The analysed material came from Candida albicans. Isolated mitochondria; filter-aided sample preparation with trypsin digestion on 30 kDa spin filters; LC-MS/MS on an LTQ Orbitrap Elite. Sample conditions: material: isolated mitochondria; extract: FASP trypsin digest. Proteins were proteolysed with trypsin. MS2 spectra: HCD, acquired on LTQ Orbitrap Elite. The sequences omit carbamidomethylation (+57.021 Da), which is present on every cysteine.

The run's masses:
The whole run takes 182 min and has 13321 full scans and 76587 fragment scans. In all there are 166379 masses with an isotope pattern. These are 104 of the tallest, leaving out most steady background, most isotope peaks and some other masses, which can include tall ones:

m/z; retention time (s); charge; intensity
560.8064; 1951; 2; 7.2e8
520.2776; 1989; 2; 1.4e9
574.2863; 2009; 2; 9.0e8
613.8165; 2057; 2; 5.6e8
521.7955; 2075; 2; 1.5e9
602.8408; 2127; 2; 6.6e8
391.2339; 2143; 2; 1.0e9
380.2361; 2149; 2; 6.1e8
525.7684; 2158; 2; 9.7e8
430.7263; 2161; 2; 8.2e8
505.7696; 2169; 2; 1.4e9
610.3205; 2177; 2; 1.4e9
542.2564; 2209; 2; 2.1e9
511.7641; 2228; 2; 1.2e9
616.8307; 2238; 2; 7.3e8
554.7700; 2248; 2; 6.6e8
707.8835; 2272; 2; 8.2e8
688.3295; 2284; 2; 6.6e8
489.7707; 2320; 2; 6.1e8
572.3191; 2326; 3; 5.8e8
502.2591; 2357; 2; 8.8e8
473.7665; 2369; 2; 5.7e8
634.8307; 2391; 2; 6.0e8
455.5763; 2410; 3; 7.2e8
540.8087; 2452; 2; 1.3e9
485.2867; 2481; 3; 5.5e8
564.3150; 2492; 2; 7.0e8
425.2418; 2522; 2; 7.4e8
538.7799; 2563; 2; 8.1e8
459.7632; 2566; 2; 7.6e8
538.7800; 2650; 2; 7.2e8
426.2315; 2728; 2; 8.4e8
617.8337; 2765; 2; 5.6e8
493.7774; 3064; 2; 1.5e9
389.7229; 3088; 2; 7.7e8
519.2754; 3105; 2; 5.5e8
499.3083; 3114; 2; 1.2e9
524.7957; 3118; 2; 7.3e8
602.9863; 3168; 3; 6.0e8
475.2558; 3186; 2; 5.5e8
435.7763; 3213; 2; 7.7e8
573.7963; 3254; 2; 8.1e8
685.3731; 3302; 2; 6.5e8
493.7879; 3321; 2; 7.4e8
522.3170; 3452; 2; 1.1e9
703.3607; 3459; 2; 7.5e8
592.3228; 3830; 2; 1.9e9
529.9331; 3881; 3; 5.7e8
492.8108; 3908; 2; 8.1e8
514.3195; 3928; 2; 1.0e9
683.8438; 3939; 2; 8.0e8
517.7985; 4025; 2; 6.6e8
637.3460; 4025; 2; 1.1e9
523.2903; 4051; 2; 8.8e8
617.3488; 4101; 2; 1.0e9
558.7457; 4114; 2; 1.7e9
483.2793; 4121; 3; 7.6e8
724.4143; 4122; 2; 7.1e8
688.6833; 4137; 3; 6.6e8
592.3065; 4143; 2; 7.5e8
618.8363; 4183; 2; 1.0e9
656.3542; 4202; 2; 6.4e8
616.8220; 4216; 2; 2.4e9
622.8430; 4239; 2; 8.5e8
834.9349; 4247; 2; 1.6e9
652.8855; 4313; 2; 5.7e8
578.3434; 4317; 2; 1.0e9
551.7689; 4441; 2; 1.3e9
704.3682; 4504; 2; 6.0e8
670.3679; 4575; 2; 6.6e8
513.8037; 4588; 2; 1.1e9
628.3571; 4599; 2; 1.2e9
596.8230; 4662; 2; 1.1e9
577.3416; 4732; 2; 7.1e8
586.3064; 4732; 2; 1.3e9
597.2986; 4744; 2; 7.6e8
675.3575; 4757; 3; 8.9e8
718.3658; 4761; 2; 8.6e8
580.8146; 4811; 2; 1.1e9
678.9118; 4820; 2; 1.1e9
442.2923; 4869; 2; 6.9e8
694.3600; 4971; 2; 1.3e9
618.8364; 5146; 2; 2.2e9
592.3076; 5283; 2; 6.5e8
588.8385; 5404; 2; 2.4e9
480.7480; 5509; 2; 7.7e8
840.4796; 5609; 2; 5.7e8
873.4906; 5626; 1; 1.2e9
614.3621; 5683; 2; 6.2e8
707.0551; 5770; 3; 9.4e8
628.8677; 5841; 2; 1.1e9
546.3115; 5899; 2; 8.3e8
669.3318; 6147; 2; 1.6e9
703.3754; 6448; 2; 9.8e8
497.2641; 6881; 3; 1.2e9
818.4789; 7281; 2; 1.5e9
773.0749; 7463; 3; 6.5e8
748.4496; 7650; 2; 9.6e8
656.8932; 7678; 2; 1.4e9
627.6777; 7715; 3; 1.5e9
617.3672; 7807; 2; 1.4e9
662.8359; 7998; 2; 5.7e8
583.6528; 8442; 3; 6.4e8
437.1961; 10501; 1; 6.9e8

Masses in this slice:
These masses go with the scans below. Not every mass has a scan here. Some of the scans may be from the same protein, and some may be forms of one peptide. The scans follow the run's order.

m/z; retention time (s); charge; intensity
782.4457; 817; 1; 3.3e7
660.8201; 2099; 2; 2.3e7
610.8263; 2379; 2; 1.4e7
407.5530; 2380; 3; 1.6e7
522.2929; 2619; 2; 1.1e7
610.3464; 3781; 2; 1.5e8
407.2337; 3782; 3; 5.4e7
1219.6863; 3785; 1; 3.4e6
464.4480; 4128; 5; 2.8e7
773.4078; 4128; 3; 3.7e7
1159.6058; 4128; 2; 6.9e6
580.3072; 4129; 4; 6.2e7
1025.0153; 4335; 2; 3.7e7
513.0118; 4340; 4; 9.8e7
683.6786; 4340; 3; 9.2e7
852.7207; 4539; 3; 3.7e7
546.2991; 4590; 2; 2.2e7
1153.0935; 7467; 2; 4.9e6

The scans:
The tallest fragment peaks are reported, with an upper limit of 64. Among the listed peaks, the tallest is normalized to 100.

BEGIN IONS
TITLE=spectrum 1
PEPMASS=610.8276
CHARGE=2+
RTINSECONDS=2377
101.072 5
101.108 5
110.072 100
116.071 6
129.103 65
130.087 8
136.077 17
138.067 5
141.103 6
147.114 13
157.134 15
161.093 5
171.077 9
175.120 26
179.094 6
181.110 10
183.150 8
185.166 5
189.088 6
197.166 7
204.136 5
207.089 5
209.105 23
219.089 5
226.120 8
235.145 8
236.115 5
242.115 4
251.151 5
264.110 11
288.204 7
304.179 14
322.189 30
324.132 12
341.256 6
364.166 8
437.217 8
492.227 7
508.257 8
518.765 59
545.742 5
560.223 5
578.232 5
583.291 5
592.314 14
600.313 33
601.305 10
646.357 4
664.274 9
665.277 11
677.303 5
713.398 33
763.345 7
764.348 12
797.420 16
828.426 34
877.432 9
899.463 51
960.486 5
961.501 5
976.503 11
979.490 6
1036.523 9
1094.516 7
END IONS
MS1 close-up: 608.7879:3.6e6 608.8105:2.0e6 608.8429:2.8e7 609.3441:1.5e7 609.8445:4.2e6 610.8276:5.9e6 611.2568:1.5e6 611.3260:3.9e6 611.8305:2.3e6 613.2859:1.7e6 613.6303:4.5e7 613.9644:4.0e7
Interpreted peaks: 175.120 -> y1 +R; 600.313 -> y5; 713.398 -> y6 +L; 828.426 -> y7 +D; 899.463 -> y8 +A; 1036.523 -> y9 +H; 518.765 -> y9 2+; 322.189 -> b3 +AIH; 508.257 -> b5 +AD; 583.291 -> y5-NH3; 304.179 -> b3-H2O; 157.134 -> a2; 181.110 -> internal HA-CO; 209.105 -> internal HA; 226.120 -> internal PQ; 251.151 -> internal IH; 324.132 -> internal HAD; 437.217 -> internal IHAD; 101.072 -> imm Q; 110.072 -> imm H
Putative peptide: AIHADLPQAER [firm, 99%]
From: ATP-dependent RNA helicase eIF4A (TIF1, P87206)

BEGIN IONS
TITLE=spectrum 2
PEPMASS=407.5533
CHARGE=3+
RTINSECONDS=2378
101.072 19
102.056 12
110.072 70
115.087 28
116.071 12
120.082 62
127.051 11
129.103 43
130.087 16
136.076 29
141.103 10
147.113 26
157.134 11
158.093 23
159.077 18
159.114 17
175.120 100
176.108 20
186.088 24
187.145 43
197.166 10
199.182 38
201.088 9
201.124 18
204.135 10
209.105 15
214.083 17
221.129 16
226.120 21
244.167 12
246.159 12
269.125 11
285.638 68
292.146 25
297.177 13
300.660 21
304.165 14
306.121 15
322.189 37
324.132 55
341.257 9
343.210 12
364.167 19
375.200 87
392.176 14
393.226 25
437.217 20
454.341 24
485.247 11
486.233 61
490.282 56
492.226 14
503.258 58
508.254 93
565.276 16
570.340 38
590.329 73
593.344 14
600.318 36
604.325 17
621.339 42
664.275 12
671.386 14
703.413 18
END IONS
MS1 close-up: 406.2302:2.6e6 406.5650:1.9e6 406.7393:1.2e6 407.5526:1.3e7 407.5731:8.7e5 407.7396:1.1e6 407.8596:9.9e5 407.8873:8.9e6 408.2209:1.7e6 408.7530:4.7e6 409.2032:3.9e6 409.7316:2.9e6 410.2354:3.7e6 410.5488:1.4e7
The same neutral mass as scan 1, in a different charge state and at about the same time. Recurring here: that scan's b3, b5, y1 and y5.
Interpreted peaks: 175.120 -> y1 +R; 304.165 -> y2 +E; 375.200 -> y3 +A; 503.258 -> y4 +Q; 600.318 -> y5 +P; 300.660 -> y5 2+; 322.189 -> b3 +AIH; 393.226 -> b4 +A; 508.254 -> b5 +D; 621.339 -> b6 +L; 158.093 -> y1-NH3; 485.247 -> y4-H2O; 486.233 -> y4-NH3; 292.146 -> y5-NH3 2+; 157.134 -> a2; 593.344 -> a6; 324.132 -> internal HAD; 437.217 -> internal IHAD; 101.072 -> imm Q; 102.056 -> imm E; 110.072 -> imm H
Putative peptide: AIHADLPQAER [firm, 99%]
From: ATP-dependent RNA helicase eIF4A (TIF1, P87206)

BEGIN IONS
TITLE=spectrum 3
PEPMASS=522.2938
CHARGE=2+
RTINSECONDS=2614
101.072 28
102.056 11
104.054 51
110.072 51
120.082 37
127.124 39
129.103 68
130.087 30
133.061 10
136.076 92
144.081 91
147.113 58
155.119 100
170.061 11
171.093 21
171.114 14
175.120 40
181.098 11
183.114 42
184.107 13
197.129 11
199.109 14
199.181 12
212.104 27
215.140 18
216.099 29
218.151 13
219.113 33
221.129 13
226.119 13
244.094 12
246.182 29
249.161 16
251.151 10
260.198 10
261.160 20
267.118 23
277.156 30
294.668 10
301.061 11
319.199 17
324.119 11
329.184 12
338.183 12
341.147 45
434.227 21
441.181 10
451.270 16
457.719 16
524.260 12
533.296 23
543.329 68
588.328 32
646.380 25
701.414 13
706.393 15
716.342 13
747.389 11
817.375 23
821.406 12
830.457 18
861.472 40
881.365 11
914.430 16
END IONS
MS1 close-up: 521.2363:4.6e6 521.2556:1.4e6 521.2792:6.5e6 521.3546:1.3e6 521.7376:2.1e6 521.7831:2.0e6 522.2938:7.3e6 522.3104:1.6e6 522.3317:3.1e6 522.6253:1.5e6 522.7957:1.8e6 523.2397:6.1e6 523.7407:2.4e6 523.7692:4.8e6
Interpreted peaks: -
Putative peptide: no peptide assigned

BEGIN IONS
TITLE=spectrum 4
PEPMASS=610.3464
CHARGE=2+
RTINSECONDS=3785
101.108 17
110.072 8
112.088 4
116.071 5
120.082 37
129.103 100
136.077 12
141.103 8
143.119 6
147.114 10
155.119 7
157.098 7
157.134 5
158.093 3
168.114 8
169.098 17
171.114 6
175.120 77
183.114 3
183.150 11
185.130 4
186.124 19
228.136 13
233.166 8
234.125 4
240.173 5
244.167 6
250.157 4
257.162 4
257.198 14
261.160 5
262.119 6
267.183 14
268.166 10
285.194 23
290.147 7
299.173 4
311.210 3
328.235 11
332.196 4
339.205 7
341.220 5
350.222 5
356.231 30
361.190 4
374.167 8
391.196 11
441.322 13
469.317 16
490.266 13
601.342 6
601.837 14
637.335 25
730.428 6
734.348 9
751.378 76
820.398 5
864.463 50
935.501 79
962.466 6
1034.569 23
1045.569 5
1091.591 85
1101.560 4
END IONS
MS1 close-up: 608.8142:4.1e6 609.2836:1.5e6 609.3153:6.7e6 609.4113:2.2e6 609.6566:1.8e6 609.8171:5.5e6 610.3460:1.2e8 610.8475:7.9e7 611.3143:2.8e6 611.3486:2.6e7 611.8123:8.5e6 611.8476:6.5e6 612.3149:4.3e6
Interpreted peaks: 175.120 -> y1 +R; 290.147 -> y2 +D; 391.196 -> y3 +T; 490.266 -> y4 +V; 637.335 -> y5 +F; 751.378 -> y6 +N; 864.463 -> y7 +I; 935.501 -> y8 +A; 1034.569 -> y9 +V; 1091.591 -> y10 +G; 186.124 -> b2 +KG; 285.194 -> b3 +V; 356.231 -> b4 +A; 469.317 -> b5 +I; 730.428 -> b7 +NF; 1045.569 -> b10 +VTD; 158.093 -> y1-NH3; 374.167 -> y3-NH3; 734.348 -> y6-NH3; 168.114 -> b2-H2O; 169.098 -> b2-NH3; 267.183 -> b3-H2O; 268.166 -> b3-NH3; 339.205 -> b4-NH3; 101.108 -> a1; 257.198 -> a3; 328.235 -> a4; 441.322 -> a5; 601.342 -> precursor-H2O 2+; 601.837 -> precursor-NH3 2+; 129.103 -> internal GV-CO; 143.119 -> internal VA-CO; 157.098 -> internal GV; 157.134 -> internal AI-CO; 171.114 -> internal VA; 185.130 -> internal AI; 228.136 -> internal IN; 234.125 -> internal NF-CO; 262.119 -> internal NF; 299.173 -> internal AIN; 341.220 -> internal GVAI; 361.190 -> internal NFV; 112.088 -> imm R-NH3; 120.082 -> imm F
Putative peptide: KGVAINFVTDR [firm, 99%]
From: ATP-dependent RNA helicase eIF4A (TIF1, P87206)

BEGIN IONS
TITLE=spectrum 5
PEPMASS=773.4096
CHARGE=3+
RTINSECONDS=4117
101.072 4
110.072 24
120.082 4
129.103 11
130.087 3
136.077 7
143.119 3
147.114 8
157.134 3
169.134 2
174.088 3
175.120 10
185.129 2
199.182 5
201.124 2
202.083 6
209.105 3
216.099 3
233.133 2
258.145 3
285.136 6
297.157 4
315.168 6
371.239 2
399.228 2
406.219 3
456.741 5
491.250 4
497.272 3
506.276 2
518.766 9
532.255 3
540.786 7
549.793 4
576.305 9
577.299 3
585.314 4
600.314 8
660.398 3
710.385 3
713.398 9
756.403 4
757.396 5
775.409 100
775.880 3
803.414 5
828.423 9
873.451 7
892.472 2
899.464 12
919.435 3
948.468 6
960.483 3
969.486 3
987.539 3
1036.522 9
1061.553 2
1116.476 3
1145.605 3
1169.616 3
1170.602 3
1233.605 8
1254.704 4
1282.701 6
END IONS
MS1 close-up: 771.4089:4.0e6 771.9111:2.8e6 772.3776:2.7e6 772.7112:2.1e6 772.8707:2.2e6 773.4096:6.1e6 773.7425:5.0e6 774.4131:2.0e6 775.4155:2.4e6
Compared with scan 1, this peptide measures about 1097.57 Da heavier. Shared peaks include that scan's y1, y5, y6, y7, y8, y9 and y9 2+.
Interpreted peaks: 175.120 -> y1 +R; 600.314 -> y5; 713.398 -> y6 +L; 828.423 -> y7 +D; 899.464 -> y8 +A; 1036.522 -> y9 +H; 518.766 -> y9 2+; 406.219 -> b6 2+; 456.741 -> b7 2+ +T; 506.276 -> b8 2+ +V; 549.793 -> b9 2+ +S; 1169.616 -> b10 +A; 585.314 -> b10 2+; 1282.701 -> b11 +I; 710.385 -> b12 2+ +H; 803.414 -> b14 2+ +AD; 497.272 -> b8-H2O 2+; 540.786 -> b9-H2O 2+; 576.305 -> b10-H2O 2+; 371.239 -> a3; 1254.704 -> a11; 258.145 -> internal VSA; 297.157 -> internal PQA; 101.072 -> imm Q; 110.072 -> imm H; 120.082 -> imm F
Putative peptide: LREQHFTVSAIHADLPQAER [firm, 99%]
From: ATP-dependent RNA helicase eIF4A (TIF1, P87206)

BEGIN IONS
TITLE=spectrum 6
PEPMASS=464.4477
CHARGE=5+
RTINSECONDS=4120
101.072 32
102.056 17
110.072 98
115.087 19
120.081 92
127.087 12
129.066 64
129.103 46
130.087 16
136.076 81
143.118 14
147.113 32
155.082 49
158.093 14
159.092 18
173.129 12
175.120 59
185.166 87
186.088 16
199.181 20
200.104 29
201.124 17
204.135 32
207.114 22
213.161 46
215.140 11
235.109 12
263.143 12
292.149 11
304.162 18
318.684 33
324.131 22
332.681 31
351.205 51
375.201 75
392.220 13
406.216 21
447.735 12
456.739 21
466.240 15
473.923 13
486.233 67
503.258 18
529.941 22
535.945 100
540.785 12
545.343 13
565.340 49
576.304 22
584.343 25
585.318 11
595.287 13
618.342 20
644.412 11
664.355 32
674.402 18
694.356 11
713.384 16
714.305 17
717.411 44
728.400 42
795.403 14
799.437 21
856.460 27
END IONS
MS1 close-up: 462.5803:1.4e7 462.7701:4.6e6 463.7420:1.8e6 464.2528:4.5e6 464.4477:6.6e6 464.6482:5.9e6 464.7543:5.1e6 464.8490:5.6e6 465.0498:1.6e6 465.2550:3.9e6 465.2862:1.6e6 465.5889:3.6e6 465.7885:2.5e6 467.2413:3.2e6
Same neutral mass as scan 5, at another charge and at about the same time. Recurring here: scan 5's b6 2+, b7 2+ and y1.
Interpreted peaks: 175.120 -> y1 +R; 304.162 -> y2 +E; 375.201 -> y3 +A; 503.258 -> y4 +Q; 664.355 -> b5; 332.681 -> b5 2+; 406.216 -> b6 2+ +F; 456.739 -> b7 2+ +T; 473.923 -> b12 3+; 535.945 -> b14 3+ +AD; 158.093 -> y1-NH3; 486.233 -> y4-NH3; 292.149 -> y5-NH3 2+; 127.087 -> b2-NH3 2+; 447.735 -> b7-H2O 2+; 540.785 -> b9-H2O 2+; 576.304 -> b10-H2O 2+; 324.131 -> internal HAD; 101.072 -> imm Q; 102.056 -> imm E; 110.072 -> imm H; 120.081 -> imm F
Putative peptide: LREQHFTVSAIHADLPQAER [firm, 99%]
From: ATP-dependent RNA helicase eIF4A (TIF1, P87206)
Probably co-isolated: AGAYTIFGK (2+, m/z 464.25): 129.066 -> b2; 147.113 -> y1; 200.104 -> b3; 204.135 -> y2; 351.205 -> y3; 565.340 -> y5; 728.400 -> y6; 799.437 -> y7; 856.460 -> y8

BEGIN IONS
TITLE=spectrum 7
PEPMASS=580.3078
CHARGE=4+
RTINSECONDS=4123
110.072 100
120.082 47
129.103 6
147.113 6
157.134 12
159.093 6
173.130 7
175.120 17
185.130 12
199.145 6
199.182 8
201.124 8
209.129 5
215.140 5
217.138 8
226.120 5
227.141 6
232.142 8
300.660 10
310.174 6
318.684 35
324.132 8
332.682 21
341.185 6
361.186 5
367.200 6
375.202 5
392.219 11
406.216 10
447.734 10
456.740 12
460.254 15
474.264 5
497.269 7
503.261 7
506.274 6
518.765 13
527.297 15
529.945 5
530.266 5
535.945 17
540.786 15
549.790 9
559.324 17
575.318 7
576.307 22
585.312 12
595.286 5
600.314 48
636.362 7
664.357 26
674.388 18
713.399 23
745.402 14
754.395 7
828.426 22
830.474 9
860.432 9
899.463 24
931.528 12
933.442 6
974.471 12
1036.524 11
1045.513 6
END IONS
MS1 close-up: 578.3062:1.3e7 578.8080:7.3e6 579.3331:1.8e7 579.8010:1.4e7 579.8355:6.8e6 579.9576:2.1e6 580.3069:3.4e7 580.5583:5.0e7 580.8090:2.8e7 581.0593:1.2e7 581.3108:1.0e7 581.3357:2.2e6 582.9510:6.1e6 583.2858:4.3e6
The same neutral mass as scan 6, in a different charge state and at about the same time. The peaks in common include scan 6's b5, b5 2+, b6 2+, b7 2+, b14 3+, y1, y3 and y4.
Interpreted peaks: 175.120 -> y1 +R; 375.202 -> y3 +AE; 503.261 -> y4 +Q; 600.314 -> y5 +P; 300.660 -> y5 2+; 713.399 -> y6 +L; 828.426 -> y7 +D; 899.463 -> y8 +A; 1036.524 -> y9 +H; 518.765 -> y9 2+; 754.395 -> y14 2+; 527.297 -> b4; 664.357 -> b5 +H; 332.682 -> b5 2+; 406.216 -> b6 2+ +F; 456.740 -> b7 2+ +T; 506.274 -> b8 2+ +V; 549.790 -> b9 2+ +S; 585.312 -> b10 2+ +A; 535.945 -> b14 3+; 745.402 -> y14-H2O 2+; 447.734 -> b7-H2O 2+; 497.269 -> b8-H2O 2+; 540.786 -> b9-H2O 2+; 576.307 -> b10-H2O 2+; 636.362 -> a5; 173.130 -> internal TV-CO; 201.124 -> internal TV; 226.120 -> internal PQ; 324.132 -> internal HAD; 110.072 -> imm H; 120.082 -> imm F
Putative peptide: LREQHFTVSAIHADLPQAER [firm, 99%]
From: ATP-dependent RNA helicase eIF4A (TIF1, P87206)
Probably co-isolated: LANDWVVEGR (2+, m/z 579.80): 185.130 -> b2; 232.142 -> y2; 361.186 -> y3; 460.254 -> y4; 559.324 -> y5; 860.432 -> y7; 974.471 -> y8; 1045.513 -> y9

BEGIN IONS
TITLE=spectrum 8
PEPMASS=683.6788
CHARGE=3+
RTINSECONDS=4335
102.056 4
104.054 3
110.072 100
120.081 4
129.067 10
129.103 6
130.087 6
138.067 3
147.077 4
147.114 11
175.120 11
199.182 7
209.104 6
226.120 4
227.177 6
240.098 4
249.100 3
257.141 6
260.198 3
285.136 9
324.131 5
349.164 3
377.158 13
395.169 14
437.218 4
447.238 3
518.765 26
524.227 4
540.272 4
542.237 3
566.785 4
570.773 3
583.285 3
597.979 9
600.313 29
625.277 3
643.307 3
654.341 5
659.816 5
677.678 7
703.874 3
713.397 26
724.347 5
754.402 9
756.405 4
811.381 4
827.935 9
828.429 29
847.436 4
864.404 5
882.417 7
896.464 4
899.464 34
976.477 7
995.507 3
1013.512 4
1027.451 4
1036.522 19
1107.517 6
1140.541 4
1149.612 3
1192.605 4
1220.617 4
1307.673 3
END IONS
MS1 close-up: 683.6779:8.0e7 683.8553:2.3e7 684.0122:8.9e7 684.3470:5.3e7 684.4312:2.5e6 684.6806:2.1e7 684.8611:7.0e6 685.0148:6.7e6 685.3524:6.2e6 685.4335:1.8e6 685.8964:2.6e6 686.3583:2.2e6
Relative to scan 7, the neutral mass is about 269.19 Da lighter. Shared peaks include that scan's y1, y5, y6, y7, y8, y9, y9 2+ and y14 2+. Moved by the same mass: that scan's b5 to 395.169 (b3 here).
Interpreted peaks: 175.120 -> y1 +R; 600.313 -> y5; 713.397 -> y6 +L; 828.429 -> y7 +D; 899.464 -> y8 +A; 1036.522 -> y9 +H; 518.765 -> y9 2+; 1149.612 -> y10 +I; 1307.673 -> y12 +SA; 654.341 -> y12 2+; 703.874 -> y13 2+ +V; 754.402 -> y14 2+ +T; 827.935 -> y15 2+ +F; 896.464 -> y16 2+ +H; 597.979 -> y16 3+; 395.169 -> b3 +EQH; 542.237 -> b4 +F; 1013.512 -> b9; 583.285 -> y5-NH3; 240.098 -> b2-H2O; 377.158 -> b3-H2O; 524.227 -> b4-H2O; 625.277 -> b5-H2O; 724.347 -> b6-H2O; 811.381 -> b7-H2O; 882.417 -> b8-H2O; 995.507 -> b9-H2O; 566.785 -> b10-H2O 2+; 659.816 -> b12-H2O 2+; 102.056 -> a1; 677.678 -> precursor-H2O 3+; 209.104 -> internal HA; 226.120 -> internal PQ; 257.141 -> internal HF-CO; 285.136 -> internal HF; 324.131 -> internal HAD; 437.218 -> internal IHAD; 110.072 -> imm H; 120.081 -> imm F
Putative peptide: EQHFTVSAIHADLPQAER [firm, 99%]
From: ATP-dependent RNA helicase eIF4A (TIF1, P87206)

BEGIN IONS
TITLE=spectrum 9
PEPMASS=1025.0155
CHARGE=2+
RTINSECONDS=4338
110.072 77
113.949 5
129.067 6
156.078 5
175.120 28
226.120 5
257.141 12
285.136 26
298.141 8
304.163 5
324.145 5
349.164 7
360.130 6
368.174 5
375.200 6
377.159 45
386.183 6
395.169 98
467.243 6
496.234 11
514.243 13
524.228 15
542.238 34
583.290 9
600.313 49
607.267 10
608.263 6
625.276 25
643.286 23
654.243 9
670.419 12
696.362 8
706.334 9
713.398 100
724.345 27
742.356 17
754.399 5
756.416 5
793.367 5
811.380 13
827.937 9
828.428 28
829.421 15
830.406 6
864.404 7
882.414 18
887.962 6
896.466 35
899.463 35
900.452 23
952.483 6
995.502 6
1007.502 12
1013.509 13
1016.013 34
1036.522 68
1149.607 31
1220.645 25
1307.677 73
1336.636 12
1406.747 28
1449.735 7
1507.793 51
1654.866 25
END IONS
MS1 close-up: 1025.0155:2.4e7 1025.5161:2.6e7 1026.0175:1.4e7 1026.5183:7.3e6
The same neutral mass as scan 8, at another charge and at about the same time. Shared peaks include that scan's y7, y8, y9, y10, y12, y14 2+, y15 2+ and y16 2+.
Interpreted peaks: 175.120 -> y1 +R; 304.163 -> y2 +E; 375.200 -> y3 +A; 600.313 -> y5 +PQ; 713.398 -> y6 +L; 828.428 -> y7 +D; 899.463 -> y8 +A; 1036.522 -> y9 +H; 1149.607 -> y10 +I; 1220.645 -> y11 +A; 1307.677 -> y12 +S; 1406.747 -> y13 +V; 1507.793 -> y14 +T; 754.399 -> y14 2+; 1654.866 -> y15 +F; 827.937 -> y15 2+; 896.466 -> y16 2+ +H; 395.169 -> b3 +EQH; 542.238 -> b4 +F; 643.286 -> b5 +T; 742.356 -> b6 +V; 1013.509 -> b9 +SAI; 1336.636 -> b12 +HAD; 583.290 -> y5-NH3; 377.159 -> b3-H2O; 524.228 -> b4-H2O; 625.276 -> b5-H2O; 724.345 -> b6-H2O; 811.380 -> b7-H2O; 882.414 -> b8-H2O; 995.502 -> b9-H2O; 514.243 -> a4; 1016.013 -> precursor-H2O 2+; 226.120 -> internal PQ; 257.141 -> internal HF-CO; 285.136 -> internal HF; 368.174 -> internal HFT-H2O; 386.183 -> internal HFT; 110.072 -> imm H
Putative peptide: EQHFTVSAIHADLPQAER [firm, 99%]
From: ATP-dependent RNA helicase eIF4A (TIF1, P87206)

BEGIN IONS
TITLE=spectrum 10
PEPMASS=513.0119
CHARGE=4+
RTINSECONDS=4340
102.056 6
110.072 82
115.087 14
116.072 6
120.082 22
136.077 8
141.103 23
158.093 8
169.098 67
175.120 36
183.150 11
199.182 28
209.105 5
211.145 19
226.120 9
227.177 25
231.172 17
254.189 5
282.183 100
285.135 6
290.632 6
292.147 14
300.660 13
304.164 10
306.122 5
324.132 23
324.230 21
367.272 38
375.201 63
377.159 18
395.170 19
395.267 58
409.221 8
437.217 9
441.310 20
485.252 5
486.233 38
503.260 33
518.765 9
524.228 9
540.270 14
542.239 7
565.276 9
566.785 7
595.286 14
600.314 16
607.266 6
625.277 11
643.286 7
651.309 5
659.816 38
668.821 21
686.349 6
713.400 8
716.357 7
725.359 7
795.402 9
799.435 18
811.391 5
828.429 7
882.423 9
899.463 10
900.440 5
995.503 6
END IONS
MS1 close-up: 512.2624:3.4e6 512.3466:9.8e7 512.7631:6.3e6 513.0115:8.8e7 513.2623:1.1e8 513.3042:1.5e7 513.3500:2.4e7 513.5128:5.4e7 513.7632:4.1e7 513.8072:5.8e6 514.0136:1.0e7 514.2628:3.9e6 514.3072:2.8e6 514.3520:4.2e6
Same neutral mass as scan 9, at another charge and at about the same time. The peaks in common include scan 9's b5, y1, y2, y3, y5, y6, y7 and y8.
Interpreted peaks: 175.120 -> y1 +R; 304.164 -> y2 +E; 375.201 -> y3 +A; 503.260 -> y4 +Q; 600.314 -> y5 +P; 300.660 -> y5 2+; 713.400 -> y6 +L; 828.429 -> y7 +D; 899.463 -> y8 +A; 518.765 -> y9 2+ +H; 395.170 -> b3 +EQH; 542.239 -> b4 +F; 643.286 -> b5 +T; 668.821 -> b12 2+; 725.359 -> b13 2+ +L; 158.093 -> y1-NH3; 485.252 -> y4-H2O; 486.233 -> y4-NH3; 292.147 -> y5-NH3 2+; 377.159 -> b3-H2O; 524.228 -> b4-H2O; 625.277 -> b5-H2O; 882.423 -> b8-H2O; 995.503 -> b9-H2O; 566.785 -> b10-H2O 2+; 659.816 -> b12-H2O 2+; 716.357 -> b13-H2O 2+; 102.056 -> a1; 183.150 -> internal LP-CO; 209.105 -> internal HA; 211.145 -> internal LP; 226.120 -> internal PQ; 285.135 -> internal HF; 324.132 -> internal HAD; 409.221 -> internal SAIH; 437.217 -> internal IHAD; 110.072 -> imm H; 120.082 -> imm F
Putative peptide: EQHFTVSAIHADLPQAER [firm, 99%]
From: ATP-dependent RNA helicase eIF4A (TIF1, P87206)

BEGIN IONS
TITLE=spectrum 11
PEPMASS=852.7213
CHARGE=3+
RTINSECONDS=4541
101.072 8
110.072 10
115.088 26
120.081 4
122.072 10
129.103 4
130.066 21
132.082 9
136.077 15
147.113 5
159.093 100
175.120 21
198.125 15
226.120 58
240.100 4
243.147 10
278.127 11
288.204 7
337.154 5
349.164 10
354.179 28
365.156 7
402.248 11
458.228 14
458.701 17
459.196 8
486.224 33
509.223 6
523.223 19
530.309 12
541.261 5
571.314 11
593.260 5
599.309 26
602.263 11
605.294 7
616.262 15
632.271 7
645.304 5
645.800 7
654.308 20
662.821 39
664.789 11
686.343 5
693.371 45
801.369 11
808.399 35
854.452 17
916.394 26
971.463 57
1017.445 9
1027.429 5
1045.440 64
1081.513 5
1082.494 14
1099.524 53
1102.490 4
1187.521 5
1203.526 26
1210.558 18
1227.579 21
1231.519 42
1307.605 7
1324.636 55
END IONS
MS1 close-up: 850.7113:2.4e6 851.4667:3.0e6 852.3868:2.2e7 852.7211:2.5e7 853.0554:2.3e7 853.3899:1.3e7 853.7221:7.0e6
Interpreted peaks: -
Putative peptide: unknown

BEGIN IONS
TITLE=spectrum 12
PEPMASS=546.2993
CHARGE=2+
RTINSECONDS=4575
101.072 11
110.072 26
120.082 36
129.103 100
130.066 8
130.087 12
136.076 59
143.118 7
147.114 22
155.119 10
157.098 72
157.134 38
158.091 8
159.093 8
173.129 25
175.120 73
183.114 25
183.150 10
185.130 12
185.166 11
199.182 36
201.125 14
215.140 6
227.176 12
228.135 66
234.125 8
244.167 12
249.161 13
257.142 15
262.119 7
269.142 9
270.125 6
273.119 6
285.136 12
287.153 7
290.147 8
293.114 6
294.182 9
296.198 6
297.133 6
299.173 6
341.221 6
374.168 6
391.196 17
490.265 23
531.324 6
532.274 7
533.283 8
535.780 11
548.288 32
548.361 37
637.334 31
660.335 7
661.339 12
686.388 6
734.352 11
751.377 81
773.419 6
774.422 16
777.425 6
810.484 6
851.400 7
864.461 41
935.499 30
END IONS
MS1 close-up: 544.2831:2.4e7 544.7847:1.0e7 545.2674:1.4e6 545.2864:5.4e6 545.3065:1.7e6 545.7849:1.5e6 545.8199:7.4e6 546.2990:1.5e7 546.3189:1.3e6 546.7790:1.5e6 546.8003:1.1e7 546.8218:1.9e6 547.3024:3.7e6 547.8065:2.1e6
Relative to scan 4, the neutral mass is about 128.09 Da lighter. Recurring here: that scan's y1, y2, y3, y4, y5, y6, y7 and y8. Shifted by that mass: that scan's b3 to 157.098 (b2 here), b4 to 228.135 (b3 here), b5 to 341.221 (b4 here).
Interpreted peaks: 175.120 -> y1 +R; 290.147 -> y2 +D; 391.196 -> y3 +T; 490.265 -> y4 +V; 637.334 -> y5 +F; 751.377 -> y6 +N; 864.461 -> y7 +I; 935.499 -> y8 +A; 157.098 -> b2 +GV; 228.135 -> b3 +A; 341.221 -> b4 +I; 158.091 -> y1-NH3; 273.119 -> y2-NH3; 374.168 -> y3-NH3; 734.352 -> y6-NH3; 129.103 -> a2; 157.134 -> internal AI-CO; 173.129 -> internal VT-CO; 183.114 -> internal VT-H2O; 185.130 -> internal AI; 201.125 -> internal VT; 234.125 -> internal NF-CO; 262.119 -> internal NF; 299.173 -> internal AIN; 120.082 -> imm F
Putative peptide: GVAINFVTDR [firm, 99%]
From: ATP-dependent RNA helicase eIF4A (TIF1, P87206)

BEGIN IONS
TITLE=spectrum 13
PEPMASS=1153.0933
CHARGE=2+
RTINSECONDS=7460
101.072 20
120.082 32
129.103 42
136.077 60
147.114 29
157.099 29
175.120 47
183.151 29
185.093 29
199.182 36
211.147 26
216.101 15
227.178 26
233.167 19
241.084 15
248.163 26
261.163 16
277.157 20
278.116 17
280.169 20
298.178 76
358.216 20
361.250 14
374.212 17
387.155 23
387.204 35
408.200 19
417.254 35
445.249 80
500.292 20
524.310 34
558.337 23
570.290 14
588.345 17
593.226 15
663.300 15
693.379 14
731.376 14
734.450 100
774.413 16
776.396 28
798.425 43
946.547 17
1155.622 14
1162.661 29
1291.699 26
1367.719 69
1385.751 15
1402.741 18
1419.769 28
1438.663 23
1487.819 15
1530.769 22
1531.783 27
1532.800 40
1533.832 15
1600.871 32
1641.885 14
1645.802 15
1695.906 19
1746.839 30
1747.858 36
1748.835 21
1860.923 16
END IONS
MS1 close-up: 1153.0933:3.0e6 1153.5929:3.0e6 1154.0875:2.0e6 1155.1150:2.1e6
Interpreted peaks: -
Putative peptide: unassigned
A peptide near this m/z would explain some peaks: SPIFITDYPESQKPFYMLK (2+, m/z 1152.59): 147.114 -> y1; 185.093 -> b2; 298.178 -> b3; 798.425 -> y6; 1530.769 -> y12; 1645.802 -> y13; 1746.839 -> y14

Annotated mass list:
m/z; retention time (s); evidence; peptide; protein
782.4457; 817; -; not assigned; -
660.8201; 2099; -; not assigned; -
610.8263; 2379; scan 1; AIHADLPQAER; TIF1
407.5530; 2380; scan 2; AIHADLPQAER; TIF1
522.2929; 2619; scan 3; not assigned; -
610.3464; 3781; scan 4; KGVAINFVTDR; TIF1
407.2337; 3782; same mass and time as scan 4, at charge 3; KGVAINFVTDR; TIF1
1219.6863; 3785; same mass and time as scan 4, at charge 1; KGVAINFVTDR; TIF1
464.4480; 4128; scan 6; LREQHFTVSAIHADLPQAER; TIF1
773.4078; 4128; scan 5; LREQHFTVSAIHADLPQAER; TIF1
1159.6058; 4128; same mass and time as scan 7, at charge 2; LREQHFTVSAIHADLPQAER; TIF1
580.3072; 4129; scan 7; LREQHFTVSAIHADLPQAER; TIF1
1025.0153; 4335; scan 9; EQHFTVSAIHADLPQAER; TIF1
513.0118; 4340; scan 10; EQHFTVSAIHADLPQAER; TIF1
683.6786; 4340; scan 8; EQHFTVSAIHADLPQAER; TIF1
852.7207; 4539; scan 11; not assigned; -
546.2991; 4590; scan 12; GVAINFVTDR; TIF1
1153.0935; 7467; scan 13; not assigned; -

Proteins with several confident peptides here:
- Scans 1, 2, 4, 5, 6, 7, 8, 9, 10 and 12: 5 peptides of ATP-dependent RNA helicase eIF4A (TIF1, P87206). These scans cover residues 282-301 and 359-369 of its 397 residues.